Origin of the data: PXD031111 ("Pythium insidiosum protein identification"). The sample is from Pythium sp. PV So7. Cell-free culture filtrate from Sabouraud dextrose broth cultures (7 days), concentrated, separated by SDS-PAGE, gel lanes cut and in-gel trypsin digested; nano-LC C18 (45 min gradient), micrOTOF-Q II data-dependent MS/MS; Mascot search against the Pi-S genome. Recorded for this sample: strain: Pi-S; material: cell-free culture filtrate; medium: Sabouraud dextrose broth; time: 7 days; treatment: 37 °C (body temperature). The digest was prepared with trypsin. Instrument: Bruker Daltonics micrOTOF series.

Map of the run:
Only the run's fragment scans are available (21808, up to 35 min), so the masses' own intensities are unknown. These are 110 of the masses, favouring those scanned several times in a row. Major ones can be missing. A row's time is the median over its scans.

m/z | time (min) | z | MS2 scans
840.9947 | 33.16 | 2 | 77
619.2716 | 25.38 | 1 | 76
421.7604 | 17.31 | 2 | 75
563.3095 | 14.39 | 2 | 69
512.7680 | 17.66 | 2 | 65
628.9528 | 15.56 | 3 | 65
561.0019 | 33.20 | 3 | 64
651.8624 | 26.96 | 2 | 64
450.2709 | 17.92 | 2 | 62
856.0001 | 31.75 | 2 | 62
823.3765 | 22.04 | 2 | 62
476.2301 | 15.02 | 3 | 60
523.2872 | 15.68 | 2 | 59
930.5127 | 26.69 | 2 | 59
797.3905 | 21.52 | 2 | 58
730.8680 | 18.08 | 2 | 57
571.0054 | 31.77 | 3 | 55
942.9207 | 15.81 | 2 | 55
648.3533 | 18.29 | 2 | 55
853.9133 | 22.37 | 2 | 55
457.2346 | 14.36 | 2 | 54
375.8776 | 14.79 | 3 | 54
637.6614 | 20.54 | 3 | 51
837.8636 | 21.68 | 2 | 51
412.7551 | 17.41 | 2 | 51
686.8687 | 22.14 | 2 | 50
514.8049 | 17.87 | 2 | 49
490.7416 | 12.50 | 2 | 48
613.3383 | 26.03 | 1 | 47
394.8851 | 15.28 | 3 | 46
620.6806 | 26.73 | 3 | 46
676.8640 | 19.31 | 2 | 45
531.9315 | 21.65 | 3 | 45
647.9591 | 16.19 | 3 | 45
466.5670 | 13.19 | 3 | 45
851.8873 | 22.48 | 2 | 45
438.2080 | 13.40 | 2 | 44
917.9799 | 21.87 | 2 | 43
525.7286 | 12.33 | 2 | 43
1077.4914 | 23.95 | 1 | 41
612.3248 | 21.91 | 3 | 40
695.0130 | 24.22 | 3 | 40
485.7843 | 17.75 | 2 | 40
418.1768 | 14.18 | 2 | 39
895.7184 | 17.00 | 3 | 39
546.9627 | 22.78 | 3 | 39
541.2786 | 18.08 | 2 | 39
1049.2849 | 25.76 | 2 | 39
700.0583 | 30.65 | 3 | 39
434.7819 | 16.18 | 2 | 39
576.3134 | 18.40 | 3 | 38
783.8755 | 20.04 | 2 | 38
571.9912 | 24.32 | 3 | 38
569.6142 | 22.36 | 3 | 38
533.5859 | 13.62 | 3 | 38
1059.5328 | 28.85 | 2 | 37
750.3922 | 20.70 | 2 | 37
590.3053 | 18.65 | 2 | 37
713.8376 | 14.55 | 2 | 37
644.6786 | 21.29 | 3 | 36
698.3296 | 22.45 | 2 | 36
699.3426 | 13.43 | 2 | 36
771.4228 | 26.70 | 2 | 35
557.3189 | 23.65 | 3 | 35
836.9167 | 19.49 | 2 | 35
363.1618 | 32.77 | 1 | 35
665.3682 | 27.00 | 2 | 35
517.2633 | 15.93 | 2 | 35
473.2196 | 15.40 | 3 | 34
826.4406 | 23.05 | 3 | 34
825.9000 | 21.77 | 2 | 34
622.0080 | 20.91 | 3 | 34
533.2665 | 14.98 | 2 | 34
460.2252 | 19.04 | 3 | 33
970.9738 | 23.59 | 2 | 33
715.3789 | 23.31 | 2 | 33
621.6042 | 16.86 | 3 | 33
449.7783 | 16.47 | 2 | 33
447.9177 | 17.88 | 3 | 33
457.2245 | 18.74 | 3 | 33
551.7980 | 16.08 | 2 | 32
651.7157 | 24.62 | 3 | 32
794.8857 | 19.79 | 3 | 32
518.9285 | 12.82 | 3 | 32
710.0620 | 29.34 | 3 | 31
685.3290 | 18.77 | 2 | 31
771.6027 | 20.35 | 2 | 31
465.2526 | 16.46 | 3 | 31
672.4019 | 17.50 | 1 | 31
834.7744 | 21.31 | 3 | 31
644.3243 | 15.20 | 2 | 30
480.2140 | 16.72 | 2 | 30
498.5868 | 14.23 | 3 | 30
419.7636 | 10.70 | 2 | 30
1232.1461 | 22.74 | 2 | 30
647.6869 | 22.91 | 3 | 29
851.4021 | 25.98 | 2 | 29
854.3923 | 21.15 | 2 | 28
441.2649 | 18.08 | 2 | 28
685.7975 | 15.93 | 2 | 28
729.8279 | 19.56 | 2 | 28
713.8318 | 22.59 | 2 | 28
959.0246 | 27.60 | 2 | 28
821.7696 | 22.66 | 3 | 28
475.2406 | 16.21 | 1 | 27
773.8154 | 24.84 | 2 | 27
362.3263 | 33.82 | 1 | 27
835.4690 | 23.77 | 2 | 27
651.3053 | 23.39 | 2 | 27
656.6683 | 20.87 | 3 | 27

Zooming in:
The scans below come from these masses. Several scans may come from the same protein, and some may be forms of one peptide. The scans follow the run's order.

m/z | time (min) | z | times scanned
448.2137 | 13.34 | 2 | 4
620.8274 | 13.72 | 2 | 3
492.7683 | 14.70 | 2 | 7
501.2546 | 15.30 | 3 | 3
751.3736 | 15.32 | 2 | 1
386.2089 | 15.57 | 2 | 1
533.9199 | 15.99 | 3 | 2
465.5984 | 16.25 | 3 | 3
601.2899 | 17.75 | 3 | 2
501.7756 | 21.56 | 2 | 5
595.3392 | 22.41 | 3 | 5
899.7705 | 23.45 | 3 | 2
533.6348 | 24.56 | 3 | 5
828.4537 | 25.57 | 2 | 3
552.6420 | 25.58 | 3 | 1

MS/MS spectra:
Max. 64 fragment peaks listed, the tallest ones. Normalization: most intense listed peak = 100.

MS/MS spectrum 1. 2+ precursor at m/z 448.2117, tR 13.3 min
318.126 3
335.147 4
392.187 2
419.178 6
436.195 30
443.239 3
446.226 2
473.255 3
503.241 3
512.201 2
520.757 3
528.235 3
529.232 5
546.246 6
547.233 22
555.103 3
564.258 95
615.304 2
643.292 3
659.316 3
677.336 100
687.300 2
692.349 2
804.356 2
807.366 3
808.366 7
Annotated peaks:
677.336 → y5
564.258 → y4
436.195 → y3
547.233 → y4-NH3
808.366 → y6
546.246 → y4-H2O
335.147 → y2
659.316 → y5-H2O
318.126 → y2-NH3
Putative peptide: SMIQTC[Carbamidomethyl]R
Confidence in the match: high

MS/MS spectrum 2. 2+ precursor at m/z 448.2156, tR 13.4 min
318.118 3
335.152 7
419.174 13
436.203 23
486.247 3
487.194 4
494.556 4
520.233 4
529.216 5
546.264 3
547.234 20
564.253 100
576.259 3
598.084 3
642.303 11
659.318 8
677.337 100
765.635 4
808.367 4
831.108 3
Same precursor as scan 1 and at about the same time. Shared peaks include scan 1's y2, y3, y4, y5 and y6.
Annotated peaks:
677.337 → y5
564.253 → y4
436.203 → y3
547.234 → y4-NH3
419.174 → y3-NH3
659.318 → y5-H2O
335.152 → y2
808.367 → y6
318.118 → y2-NH3
Putative peptide: SMIQTC[Carbamidomethyl]R
Confidence in the match: high

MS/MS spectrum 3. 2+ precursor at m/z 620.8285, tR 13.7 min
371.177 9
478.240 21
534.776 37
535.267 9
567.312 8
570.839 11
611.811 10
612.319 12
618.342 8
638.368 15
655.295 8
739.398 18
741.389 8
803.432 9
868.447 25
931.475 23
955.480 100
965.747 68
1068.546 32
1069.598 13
Annotated peaks:
955.480 → y8
534.776 → y9 2+
1068.546 → y9
868.447 → y7
931.475 → b9
478.240 → y8 2+
739.398 → y6
612.319 → parent-NH3 2+
611.811 → parent-H2O 2+
567.312 → y4
Putative peptide: TALSETAKD[Methyl]YK
Confidence in the match: low
Other contenders: TALSETAK[Methyl]DYK (very low)

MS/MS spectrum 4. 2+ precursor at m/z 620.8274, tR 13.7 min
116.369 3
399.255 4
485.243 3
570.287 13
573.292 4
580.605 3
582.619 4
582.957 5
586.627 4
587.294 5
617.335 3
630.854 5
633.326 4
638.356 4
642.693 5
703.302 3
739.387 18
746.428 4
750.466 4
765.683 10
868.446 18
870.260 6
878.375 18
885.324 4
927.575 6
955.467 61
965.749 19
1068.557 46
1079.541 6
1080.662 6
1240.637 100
Annotated peaks:
1240.637 → parent
955.467 → y8
1068.557 → y9
868.446 → y7
739.387 → y6
638.356 → y5
Putative peptide: TALSETAKD[Methyl]YK
Confidence in the match: low
Other contenders: TALSETAK[Methyl]DYK (very low)

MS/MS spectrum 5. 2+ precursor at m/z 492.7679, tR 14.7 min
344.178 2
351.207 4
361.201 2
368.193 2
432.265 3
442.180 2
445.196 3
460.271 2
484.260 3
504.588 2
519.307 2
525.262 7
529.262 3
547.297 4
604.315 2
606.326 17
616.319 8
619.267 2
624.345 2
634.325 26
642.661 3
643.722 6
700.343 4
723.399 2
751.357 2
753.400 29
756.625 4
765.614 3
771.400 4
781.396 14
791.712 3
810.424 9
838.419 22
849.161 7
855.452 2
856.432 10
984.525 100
Annotated peaks:
984.525 → parent
753.400 → y7-H2O
634.325 → b6
838.419 → b8
606.326 → y6-H2O
781.396 → b7
810.424 → a8
616.319 → b6-H2O
525.262 → y5
547.297 → b5
771.400 → y7
351.207 → y3
484.260 → parent-NH3 2+
361.201 → b3
344.178 → b3-NH3
460.271 → b4
624.345 → y6
Putative peptide: GRFVSSFGK
Confidence in the match: high

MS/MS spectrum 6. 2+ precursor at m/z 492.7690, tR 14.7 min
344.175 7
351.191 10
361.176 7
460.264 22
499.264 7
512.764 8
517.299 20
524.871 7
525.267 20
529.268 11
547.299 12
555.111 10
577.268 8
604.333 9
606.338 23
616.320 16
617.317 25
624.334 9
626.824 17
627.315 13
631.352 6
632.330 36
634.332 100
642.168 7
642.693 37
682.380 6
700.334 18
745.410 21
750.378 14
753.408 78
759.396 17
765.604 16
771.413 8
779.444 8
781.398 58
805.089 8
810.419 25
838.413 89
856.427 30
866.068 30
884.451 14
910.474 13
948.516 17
Same precursor as scan 5 and at about the same time. The peaks in common include scan 5's b4, b5, b6, b7, b8, y5, y6 and y7.
Annotated peaks:
634.332 → b6
838.413 → b8
753.408 → a7
781.398 → b7
606.338 → a6
460.264 → b4
525.267 → y5
616.320 → b6-H2O
910.474 → y8-NH3
547.299 → b5
624.334 → y6
771.413 → y7
344.175 → b3-NH3
Putative peptide: GRFVSSFGK
Confidence in the match: high

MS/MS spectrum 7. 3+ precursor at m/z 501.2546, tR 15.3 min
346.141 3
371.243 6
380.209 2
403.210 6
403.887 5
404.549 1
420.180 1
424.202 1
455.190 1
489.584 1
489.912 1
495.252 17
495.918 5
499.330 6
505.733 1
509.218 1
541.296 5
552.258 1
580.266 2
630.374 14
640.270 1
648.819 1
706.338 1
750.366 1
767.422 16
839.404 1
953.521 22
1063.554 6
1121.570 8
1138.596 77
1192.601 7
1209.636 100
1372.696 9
Annotated peaks:
1209.636 → y10
1138.596 → y9
953.521 → y7
495.252 → parent-H2O 3+
767.422 → y6
630.374 → y5
1372.696 → y11
1121.570 → y9-NH3
1192.601 → y10-NH3
371.243 → y3
499.330 → y4
541.296 → y8 2+
346.141 → b3-H2O
455.190 → internal WHM
Putative peptide: EYAGQWHMKPVR
Confidence in the match: high

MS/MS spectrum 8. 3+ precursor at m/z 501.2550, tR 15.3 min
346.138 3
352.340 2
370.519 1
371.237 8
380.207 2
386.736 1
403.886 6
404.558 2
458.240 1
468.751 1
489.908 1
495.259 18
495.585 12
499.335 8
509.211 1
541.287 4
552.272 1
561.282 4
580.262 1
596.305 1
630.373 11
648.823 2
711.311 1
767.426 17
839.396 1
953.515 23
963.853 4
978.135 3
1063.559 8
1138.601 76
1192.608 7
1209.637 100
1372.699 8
Same precursor as scan 7 and at about the same time. Shared peaks include scan 7's y4, y5, y6, y7, y8 2+, y9, y10 and y11.
Annotated peaks:
1209.637 → y10
1138.601 → y9
953.515 → y7
767.426 → y6
630.373 → y5
1372.699 → y11
371.237 → y3
499.335 → y4
1192.608 → y10-NH3
541.287 → y8 2+
561.282 → y9-NH3 2+
346.138 → b3-H2O
468.751 → y7-NH3 2+
458.240 → y11 3+
Putative peptide: EYAGQWHMKPVR
Confidence in the match: high

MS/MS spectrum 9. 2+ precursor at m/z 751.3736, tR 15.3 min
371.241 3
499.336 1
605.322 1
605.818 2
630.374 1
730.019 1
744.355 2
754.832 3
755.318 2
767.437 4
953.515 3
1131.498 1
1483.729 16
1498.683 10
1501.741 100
The same neutral mass as scan 7, at another charge and at about the same time. The peaks in common include that scan's y3, y4, y5, y6 and y7.
Annotated peaks:
1501.741 → parent
767.437 → y6
371.241 → y3
953.515 → y7
605.818 → y10 2+ isotope
499.336 → y4
630.374 → y5
1131.498 → b9
605.322 → y10 2+
Putative peptide: EYAGQWHMKPVR
Confidence in the match: fairly high

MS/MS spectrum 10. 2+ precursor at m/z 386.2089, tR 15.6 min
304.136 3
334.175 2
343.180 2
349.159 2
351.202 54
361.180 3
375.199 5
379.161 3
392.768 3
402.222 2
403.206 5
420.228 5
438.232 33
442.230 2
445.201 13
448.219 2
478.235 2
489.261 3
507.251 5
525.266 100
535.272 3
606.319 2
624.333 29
Compared with scan 5, this peptide measures about 213.12 Da lighter. Shared peaks include scan 5's y3, y5 and y6. Shifted by that mass: scan 5's b5 to 334.175 (b3 here).
Annotated peaks:
525.266 → y5
351.202 → y3
438.232 → y4
624.333 → y6
507.251 → y5-H2O
420.228 → y4-H2O
379.161 → internal SSFG
606.319 → y6-H2O
334.175 → b3
Putative peptide: FVSSFGK
Confidence in the match: high

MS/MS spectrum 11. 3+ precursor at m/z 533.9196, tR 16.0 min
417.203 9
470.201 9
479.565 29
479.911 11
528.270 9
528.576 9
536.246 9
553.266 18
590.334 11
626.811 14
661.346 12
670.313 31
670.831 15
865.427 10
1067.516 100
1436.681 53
Annotated peaks:
1436.681 → y14
670.313 → y13 2+
479.565 → y14 3+
553.266 → y11 2+
626.811 → y12 2+
590.334 → y5
417.203 → y8 2+
Putative peptide: YPSFANSGDATADKR
Confidence in the match: fairly high

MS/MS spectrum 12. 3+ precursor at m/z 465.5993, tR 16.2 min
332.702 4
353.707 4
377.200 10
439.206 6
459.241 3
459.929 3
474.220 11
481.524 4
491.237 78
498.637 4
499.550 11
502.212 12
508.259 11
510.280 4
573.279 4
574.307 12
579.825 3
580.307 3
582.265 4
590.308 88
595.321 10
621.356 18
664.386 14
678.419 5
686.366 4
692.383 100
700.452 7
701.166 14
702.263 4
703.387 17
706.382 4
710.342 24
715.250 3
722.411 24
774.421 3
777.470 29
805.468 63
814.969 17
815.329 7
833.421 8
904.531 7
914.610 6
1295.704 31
Annotated peaks:
692.383 → b6
590.308 → y5
491.237 → y4
805.468 → b7
1295.704 → y11
777.470 → a7
621.356 → b5
703.387 → y6
664.386 → a6
474.220 → y4-NH3
508.259 → b4
377.200 → y3
904.531 → b8
573.279 → y5-NH3
686.366 → y6-NH3
774.421 → y7
579.825 → y10 2+
Putative peptide: VHRDLAIVNAMR
Confidence in the match: high

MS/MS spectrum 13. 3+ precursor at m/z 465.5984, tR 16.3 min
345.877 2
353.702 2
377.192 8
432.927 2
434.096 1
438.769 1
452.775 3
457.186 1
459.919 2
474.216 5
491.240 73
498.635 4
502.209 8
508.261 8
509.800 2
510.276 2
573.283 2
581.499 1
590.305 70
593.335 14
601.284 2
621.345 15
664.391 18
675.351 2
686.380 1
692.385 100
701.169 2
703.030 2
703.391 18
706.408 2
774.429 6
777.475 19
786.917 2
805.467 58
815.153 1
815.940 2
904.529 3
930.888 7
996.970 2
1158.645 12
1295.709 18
Same precursor as scan 12 and at about the same time. Shared peaks include scan 12's b7, b8, y3, y4, y5, y6, y7 and y11.
Annotated peaks:
692.385 → b6
491.240 → y4
590.305 → y5
805.467 → b7
777.475 → a7
703.391 → y6
664.391 → a6
1295.709 → y11
621.345 → b5
1158.645 → y10
377.192 → y3
508.261 → b4
774.429 → y7
474.216 → y4-NH3
904.529 → b8
452.775 → b8 2+
573.283 → y5-NH3
675.351 → b6-NH3
459.919 → parent-NH3 3+
509.800 → b9 2+
Putative peptide: VHRDLAIVNAMR
Confidence in the match: high

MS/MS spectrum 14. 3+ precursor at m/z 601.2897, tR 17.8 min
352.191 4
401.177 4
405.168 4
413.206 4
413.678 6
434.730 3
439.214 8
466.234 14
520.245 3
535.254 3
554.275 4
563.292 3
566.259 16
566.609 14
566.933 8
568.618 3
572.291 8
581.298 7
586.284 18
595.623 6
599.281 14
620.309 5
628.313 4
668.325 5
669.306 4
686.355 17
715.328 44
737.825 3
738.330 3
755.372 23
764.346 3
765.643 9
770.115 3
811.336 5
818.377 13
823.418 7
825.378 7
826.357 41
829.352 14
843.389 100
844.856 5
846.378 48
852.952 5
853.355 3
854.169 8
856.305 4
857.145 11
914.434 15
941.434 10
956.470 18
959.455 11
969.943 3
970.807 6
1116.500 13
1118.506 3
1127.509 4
Annotated peaks:
843.389 → y6
846.378 → b7
715.328 → y5
826.357 → y6-NH3
956.470 → y7
586.284 → y4
686.355 → b6
829.352 → b7-NH3
1116.500 → y8
818.377 → a7
959.455 → b8
941.434 → b8-H2O
439.214 → y3
825.378 → y6-H2O
413.678 → y6-NH3 2+
668.325 → b6-H2O
535.254 → b9-H2O 2+
Putative peptide: LKD[Methyl]NSNC[Carbamidomethyl]IQEFYEK
Confidence in the match: very low
Other contenders: LK[Methyl]DNSNC[Carbamidomethyl]IQEFYEK (very low)

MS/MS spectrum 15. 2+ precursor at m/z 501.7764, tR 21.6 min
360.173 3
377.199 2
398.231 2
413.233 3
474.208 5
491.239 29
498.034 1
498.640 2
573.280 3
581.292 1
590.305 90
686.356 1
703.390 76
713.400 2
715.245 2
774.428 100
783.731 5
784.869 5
Compared with scan 13, this peptide measures about 392.24 Da lighter. Recurring here: that scan's y3, y4, y5, y6 and y7. Moved by the same mass: scan 13's b7 to 413.233 (b4 here).
Annotated peaks:
774.428 → y7
590.305 → y5
703.390 → y6
491.239 → y4
474.208 → y4-NH3
573.280 → y5-NH3
360.173 → y3-NH3
413.233 → b4
377.199 → y3
686.356 → y6-NH3
Putative peptide: DLAIVNAMR
Confidence in the match: high

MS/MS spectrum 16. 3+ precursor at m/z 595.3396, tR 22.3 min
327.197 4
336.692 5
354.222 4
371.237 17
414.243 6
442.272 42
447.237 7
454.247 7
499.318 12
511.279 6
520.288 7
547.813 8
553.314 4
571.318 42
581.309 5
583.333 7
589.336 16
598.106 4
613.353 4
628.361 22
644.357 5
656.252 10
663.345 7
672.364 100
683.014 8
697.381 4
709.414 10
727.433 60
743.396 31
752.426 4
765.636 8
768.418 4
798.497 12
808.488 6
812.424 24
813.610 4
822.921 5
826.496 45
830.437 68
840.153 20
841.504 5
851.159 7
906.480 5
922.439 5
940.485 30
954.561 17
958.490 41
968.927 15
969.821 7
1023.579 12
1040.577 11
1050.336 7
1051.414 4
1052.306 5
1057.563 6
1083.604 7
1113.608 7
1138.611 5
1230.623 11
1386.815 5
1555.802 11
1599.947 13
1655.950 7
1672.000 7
Annotated peaks:
672.364 → y6
830.437 → y8
727.433 → b7
826.496 → b8
571.318 → y5
442.272 → y4
958.490 → y9
743.396 → y7
940.485 → y9-H2O
812.424 → y8-H2O
628.361 → b6
371.237 → y3
954.561 → b9
589.336 → parent-H2O 3+
499.318 → b5
1023.579 → b10-H2O
709.414 → b7-H2O
547.813 → b11-H2O 2+
663.345 → b13-NH3 2+
520.288 → y10-H2O 2+
1057.563 → y10
808.488 → b8-H2O
336.692 → y6 2+
1138.611 → y11-H2O
553.314 → y5-H2O
Putative peptide: GKSILEVVQSATEAPVR
Confidence in the match: high

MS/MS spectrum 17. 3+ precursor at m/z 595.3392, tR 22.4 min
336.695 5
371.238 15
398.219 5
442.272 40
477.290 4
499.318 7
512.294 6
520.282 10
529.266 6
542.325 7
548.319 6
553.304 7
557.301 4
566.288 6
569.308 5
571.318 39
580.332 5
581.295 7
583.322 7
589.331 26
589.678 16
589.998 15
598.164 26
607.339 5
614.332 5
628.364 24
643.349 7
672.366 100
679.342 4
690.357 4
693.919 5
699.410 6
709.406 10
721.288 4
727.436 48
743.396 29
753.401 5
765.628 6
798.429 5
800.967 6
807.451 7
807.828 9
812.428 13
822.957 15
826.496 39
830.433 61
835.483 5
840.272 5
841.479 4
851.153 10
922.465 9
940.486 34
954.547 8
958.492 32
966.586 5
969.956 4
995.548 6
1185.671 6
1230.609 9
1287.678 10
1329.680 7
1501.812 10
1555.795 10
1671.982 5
The same precursor as scan 16 and at about the same time. Shared peaks include that scan's b9, y3, y4, y5, y6, y7, y8 and y9.
Annotated peaks:
672.366 → y6
830.433 → y8
727.436 → b7
442.272 → y4
826.496 → b8
571.318 → y5
940.486 → y9-H2O
958.492 → y9
743.396 → y7
589.331 → parent-H2O 3+
628.364 → b6
371.238 → y3
812.428 → y8-H2O
709.406 → b7-H2O
520.282 → y10-H2O 2+
954.547 → b9
499.318 → b5
553.304 → y5-H2O
643.349 → y12 2+
512.294 → b10-H2O 2+
607.339 → b12 2+
Putative peptide: GKSILEVVQSATEAPVR
Confidence in the match: high

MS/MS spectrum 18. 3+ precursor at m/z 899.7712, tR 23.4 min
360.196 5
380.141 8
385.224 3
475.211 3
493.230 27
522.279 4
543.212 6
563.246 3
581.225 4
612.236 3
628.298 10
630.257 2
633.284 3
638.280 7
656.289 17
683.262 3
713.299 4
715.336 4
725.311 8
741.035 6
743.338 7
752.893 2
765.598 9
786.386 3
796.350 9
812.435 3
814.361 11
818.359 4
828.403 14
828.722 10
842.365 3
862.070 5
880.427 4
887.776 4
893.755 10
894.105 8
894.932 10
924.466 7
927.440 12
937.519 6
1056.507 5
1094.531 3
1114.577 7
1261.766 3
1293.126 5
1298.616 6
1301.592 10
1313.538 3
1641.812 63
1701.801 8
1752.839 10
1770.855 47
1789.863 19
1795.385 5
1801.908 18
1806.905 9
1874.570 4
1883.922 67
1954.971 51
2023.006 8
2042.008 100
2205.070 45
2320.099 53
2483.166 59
Annotated peaks:
2042.008 → y18
1883.922 → y16
1641.812 → y14
2483.166 → y21
2320.099 → y20
1954.971 → y17
1770.855 → y15
2205.070 → y19
493.230 → b4
656.289 → b5
927.440 → b8
814.361 → b7
1752.839 → y15-H2O
893.755 → parent-H2O 3+
628.298 → a5
796.350 → b7-H2O
725.311 → b6-H2O
894.105 → parent-NH3 3+
638.280 → b5-H2O
543.212 → internal TYDY
1298.616 → y11
862.070 → y22 3+
360.196 → b3-H2O
522.279 → y4
385.224 → y3
1094.531 → y19-NH3 2+
Putative peptide: ITYDYSALEPFVDTTTMNIHHTK
Confidence in the match: high

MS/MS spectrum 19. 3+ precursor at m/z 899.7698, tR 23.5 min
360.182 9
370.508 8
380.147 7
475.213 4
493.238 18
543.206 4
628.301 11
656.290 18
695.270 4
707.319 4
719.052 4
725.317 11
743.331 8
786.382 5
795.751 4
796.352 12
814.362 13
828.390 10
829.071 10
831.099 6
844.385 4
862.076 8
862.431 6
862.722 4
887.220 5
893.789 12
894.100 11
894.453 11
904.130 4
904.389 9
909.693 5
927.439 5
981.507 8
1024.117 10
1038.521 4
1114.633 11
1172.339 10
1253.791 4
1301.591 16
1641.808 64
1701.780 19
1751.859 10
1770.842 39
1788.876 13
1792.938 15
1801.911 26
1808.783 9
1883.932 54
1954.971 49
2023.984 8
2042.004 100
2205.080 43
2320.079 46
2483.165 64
The same precursor as scan 18 and at about the same time. Shared peaks include scan 18's y15, y16, y17, y18, y19, y20, y21 and y22 3+.
Annotated peaks:
2042.004 → y18
1641.808 → y14
2483.165 → y21
1883.932 → y16
1954.971 → y17
2320.079 → y20
2205.080 → y19
1770.842 → y15
493.238 → b4
656.290 → b5
814.362 → b7
796.352 → b7-H2O
725.317 → b6-H2O
894.100 → parent-NH3 3+
628.301 → a5
828.390 → y21 3+
981.507 → y8
2023.984 → y18-H2O
743.331 → b6
862.076 → y22 3+
380.147 → internal TYD
862.431 → y7-H2O
927.439 → b8
475.213 → b4-H2O
543.206 → internal TYDY
Putative peptide: ITYDYSALEPFVDTTTMNIHHTK
Confidence in the match: fairly high

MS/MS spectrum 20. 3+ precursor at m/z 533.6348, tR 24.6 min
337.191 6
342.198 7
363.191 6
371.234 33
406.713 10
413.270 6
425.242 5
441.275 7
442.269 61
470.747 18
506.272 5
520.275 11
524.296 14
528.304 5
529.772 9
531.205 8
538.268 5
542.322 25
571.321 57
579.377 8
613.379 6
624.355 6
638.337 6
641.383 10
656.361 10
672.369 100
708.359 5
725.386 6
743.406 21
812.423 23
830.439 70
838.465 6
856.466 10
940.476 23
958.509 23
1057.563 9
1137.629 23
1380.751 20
Against scan 17, this peptide measures about 185.11 Da lighter. Shared peaks include that scan's y3, y4, y5, y6, y7, y8 and y9. Shifted by that mass: scan 17's b7 to 542.322 (b5 here), b8 to 641.383 (b6 here).
Annotated peaks:
672.369 → y6
830.439 → y8
442.269 → y4
571.321 → y5
371.234 → y3
542.322 → b5
812.423 → y8-H2O
958.509 → y9
940.476 → y9-H2O
743.406 → y7
1380.751 → y13-H2O
470.747 → y9-H2O 2+
520.275 → y10-H2O 2+
856.466 → b8
406.713 → y8-H2O 2+
641.383 → b6
1057.563 → y10
441.275 → internal LEVV
838.465 → b8-H2O
725.386 → y7-H2O
425.242 → b4-H2O
Putative peptide: SILEVVQSATEAPVR
Confidence in the match: high

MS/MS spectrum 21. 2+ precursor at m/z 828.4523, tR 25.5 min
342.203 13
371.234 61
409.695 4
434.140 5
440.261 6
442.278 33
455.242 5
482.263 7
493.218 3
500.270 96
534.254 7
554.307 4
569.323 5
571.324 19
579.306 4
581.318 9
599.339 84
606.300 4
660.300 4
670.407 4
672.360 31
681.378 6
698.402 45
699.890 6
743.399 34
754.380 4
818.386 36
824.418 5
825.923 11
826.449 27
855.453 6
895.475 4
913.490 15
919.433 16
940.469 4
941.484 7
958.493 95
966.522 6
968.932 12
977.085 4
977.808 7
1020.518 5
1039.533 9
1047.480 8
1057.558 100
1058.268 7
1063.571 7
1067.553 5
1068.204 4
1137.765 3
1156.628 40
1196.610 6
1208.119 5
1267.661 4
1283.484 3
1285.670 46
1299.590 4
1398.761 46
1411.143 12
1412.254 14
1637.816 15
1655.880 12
Relative to scan 20, this peptide measures about 57.01 Da heavier. Shared peaks include that scan's y4, y5, y6, y7, y9 and y10. Shifted by that mass: scan 20's b5 to 599.339, b6 to 698.402, b8 to 913.490.
Annotated peaks:
1057.558 → y10
500.270 → b4
958.493 → y9
599.339 → b5
371.234 → b3
1398.761 → y13
1285.670 → b12
698.402 → b6
1156.628 → y11
743.399 → y7
442.278 → y4
672.360 → y6
571.324 → y5
913.490 → b8
342.203 → internal LEV
581.318 → b5-H2O
1039.533 → y10-H2O
482.263 → b4-H2O
941.484 → y9-NH3
699.890 → y13 2+
966.522 → b9-H2O
1196.610 → b11-H2O
1067.553 → b10-H2O
895.475 → b8-H2O
940.469 → y9-H2O
1267.661 → b12-H2O
Putative peptide: [Carbamidomethyl]-SILEVVQSATEAPVR
Confidence in the match: low

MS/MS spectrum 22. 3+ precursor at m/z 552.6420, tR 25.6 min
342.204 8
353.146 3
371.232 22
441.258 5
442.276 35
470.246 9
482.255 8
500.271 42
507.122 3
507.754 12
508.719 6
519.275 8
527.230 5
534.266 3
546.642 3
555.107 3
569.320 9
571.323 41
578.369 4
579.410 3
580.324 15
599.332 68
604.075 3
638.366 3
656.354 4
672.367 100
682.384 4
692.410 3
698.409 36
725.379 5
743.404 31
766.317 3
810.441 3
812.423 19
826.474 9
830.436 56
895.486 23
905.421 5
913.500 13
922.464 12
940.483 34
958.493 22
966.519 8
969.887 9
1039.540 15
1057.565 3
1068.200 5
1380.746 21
Against scan 20, this peptide measures about 57.02 Da heavier. The peaks in common include scan 20's y4, y5, y6, y7, y8, y9 and y10. Moved by the same mass: scan 20's b5 to 599.332, b6 to 698.409, b8 to 913.500.
Annotated peaks:
672.367 → y6
599.332 → b5
830.436 → y8
500.271 → b4
571.323 → y5
698.409 → b6
442.276 → y4
940.483 → y9-H2O
743.404 → y7
895.486 → b8-H2O
371.232 → b3
958.493 → y9
1380.746 → y13-H2O
812.423 → y8-H2O
1039.540 → y10-H2O
913.500 → b8
826.474 → b7
966.519 → b9-H2O
342.204 → internal LEV
482.255 → b4-H2O
1057.565 → y10
Putative peptide: [Carbamidomethyl]-SILEVVQSATEAPVR
Confidence in the match: medium

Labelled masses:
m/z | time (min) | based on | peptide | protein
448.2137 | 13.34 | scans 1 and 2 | SMIQTC[Carbamidomethyl]R | Alpha-amylase (A0A8K1FDE6)
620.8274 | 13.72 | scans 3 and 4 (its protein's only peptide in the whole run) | TALSETAKD[Methyl]YK (site uncertain) | Haloacid dehalogenase-like hydrolase (A0AAD5LAT8) (rests on one peptide)
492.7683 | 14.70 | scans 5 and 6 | GRFVSSFGK | Uncharacterized protein (A0AAD5LBP2)
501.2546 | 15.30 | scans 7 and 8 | EYAGQWHMKPVR | Uncharacterized protein (A0AAD5LBP2)
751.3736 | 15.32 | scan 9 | EYAGQWHMKPVR | Uncharacterized protein (A0AAD5LBP2)
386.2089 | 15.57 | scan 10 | FVSSFGK | Uncharacterized protein (A0AAD5LBP2)
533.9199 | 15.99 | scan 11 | YPSFANSGDATADKR | Glycoside hydrolase family 19 catalytic domain-containing protein (A0AAD5LGI3)
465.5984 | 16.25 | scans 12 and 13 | VHRDLAIVNAMR | Alpha-amylase (A0A8K1FDE6)
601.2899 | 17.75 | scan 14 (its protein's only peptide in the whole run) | LKD[Methyl]NSNC[Carbamidomethyl]IQEFYEK (only a guess) | Haloacid dehalogenase-like hydrolase (A0AAD5LAT8), if the peptide is right (rests on one peptide)
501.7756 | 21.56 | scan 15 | DLAIVNAMR | Alpha-amylase (A0A8K1FDE6)
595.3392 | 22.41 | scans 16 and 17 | GKSILEVVQSATEAPVR | Superoxide dismutase (A0AAD5QAV2)
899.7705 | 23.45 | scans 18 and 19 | ITYDYSALEPFVDTTTMNIHHTK | Superoxide dismutase (A0AAD5QAV2)
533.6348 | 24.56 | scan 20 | SILEVVQSATEAPVR | Superoxide dismutase (A0AAD5QAV2)
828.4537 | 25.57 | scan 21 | [Carbamidomethyl]-SILEVVQSATEAPVR (uncertain) | Superoxide dismutase (A0AAD5QAV2), if the peptide is right
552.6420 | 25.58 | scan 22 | [Carbamidomethyl]-SILEVVQSATEAPVR (uncertain) | Superoxide dismutase (A0AAD5QAV2), if the peptide is right

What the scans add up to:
- Scans 1, 2, 12, 13 and 15: 3 peptides of Alpha-amylase (Poli38472_006829, A0A8K1FDE6, Pythium oligandrum). These scans cover residues 370-376 and 722-733 of its 752 residues.
- Scans 5, 6, 7, 8, 9 and 10: 3 peptides of Uncharacterized protein (P43SY_001271, A0AAD5LBP2, Pythium insidiosum). These scans cover residues 95-106 and 122-130 of its 338 residues.
- Scans 16, 17, 18, 19 and 20: 3 peptides of Superoxide dismutase (P43SY_007934, A0AAD5QAV2, Pythium insidiosum). These scans cover residues 8-30 and 53-69 of its 213 residues. Scans 21 and 22 may belong here too.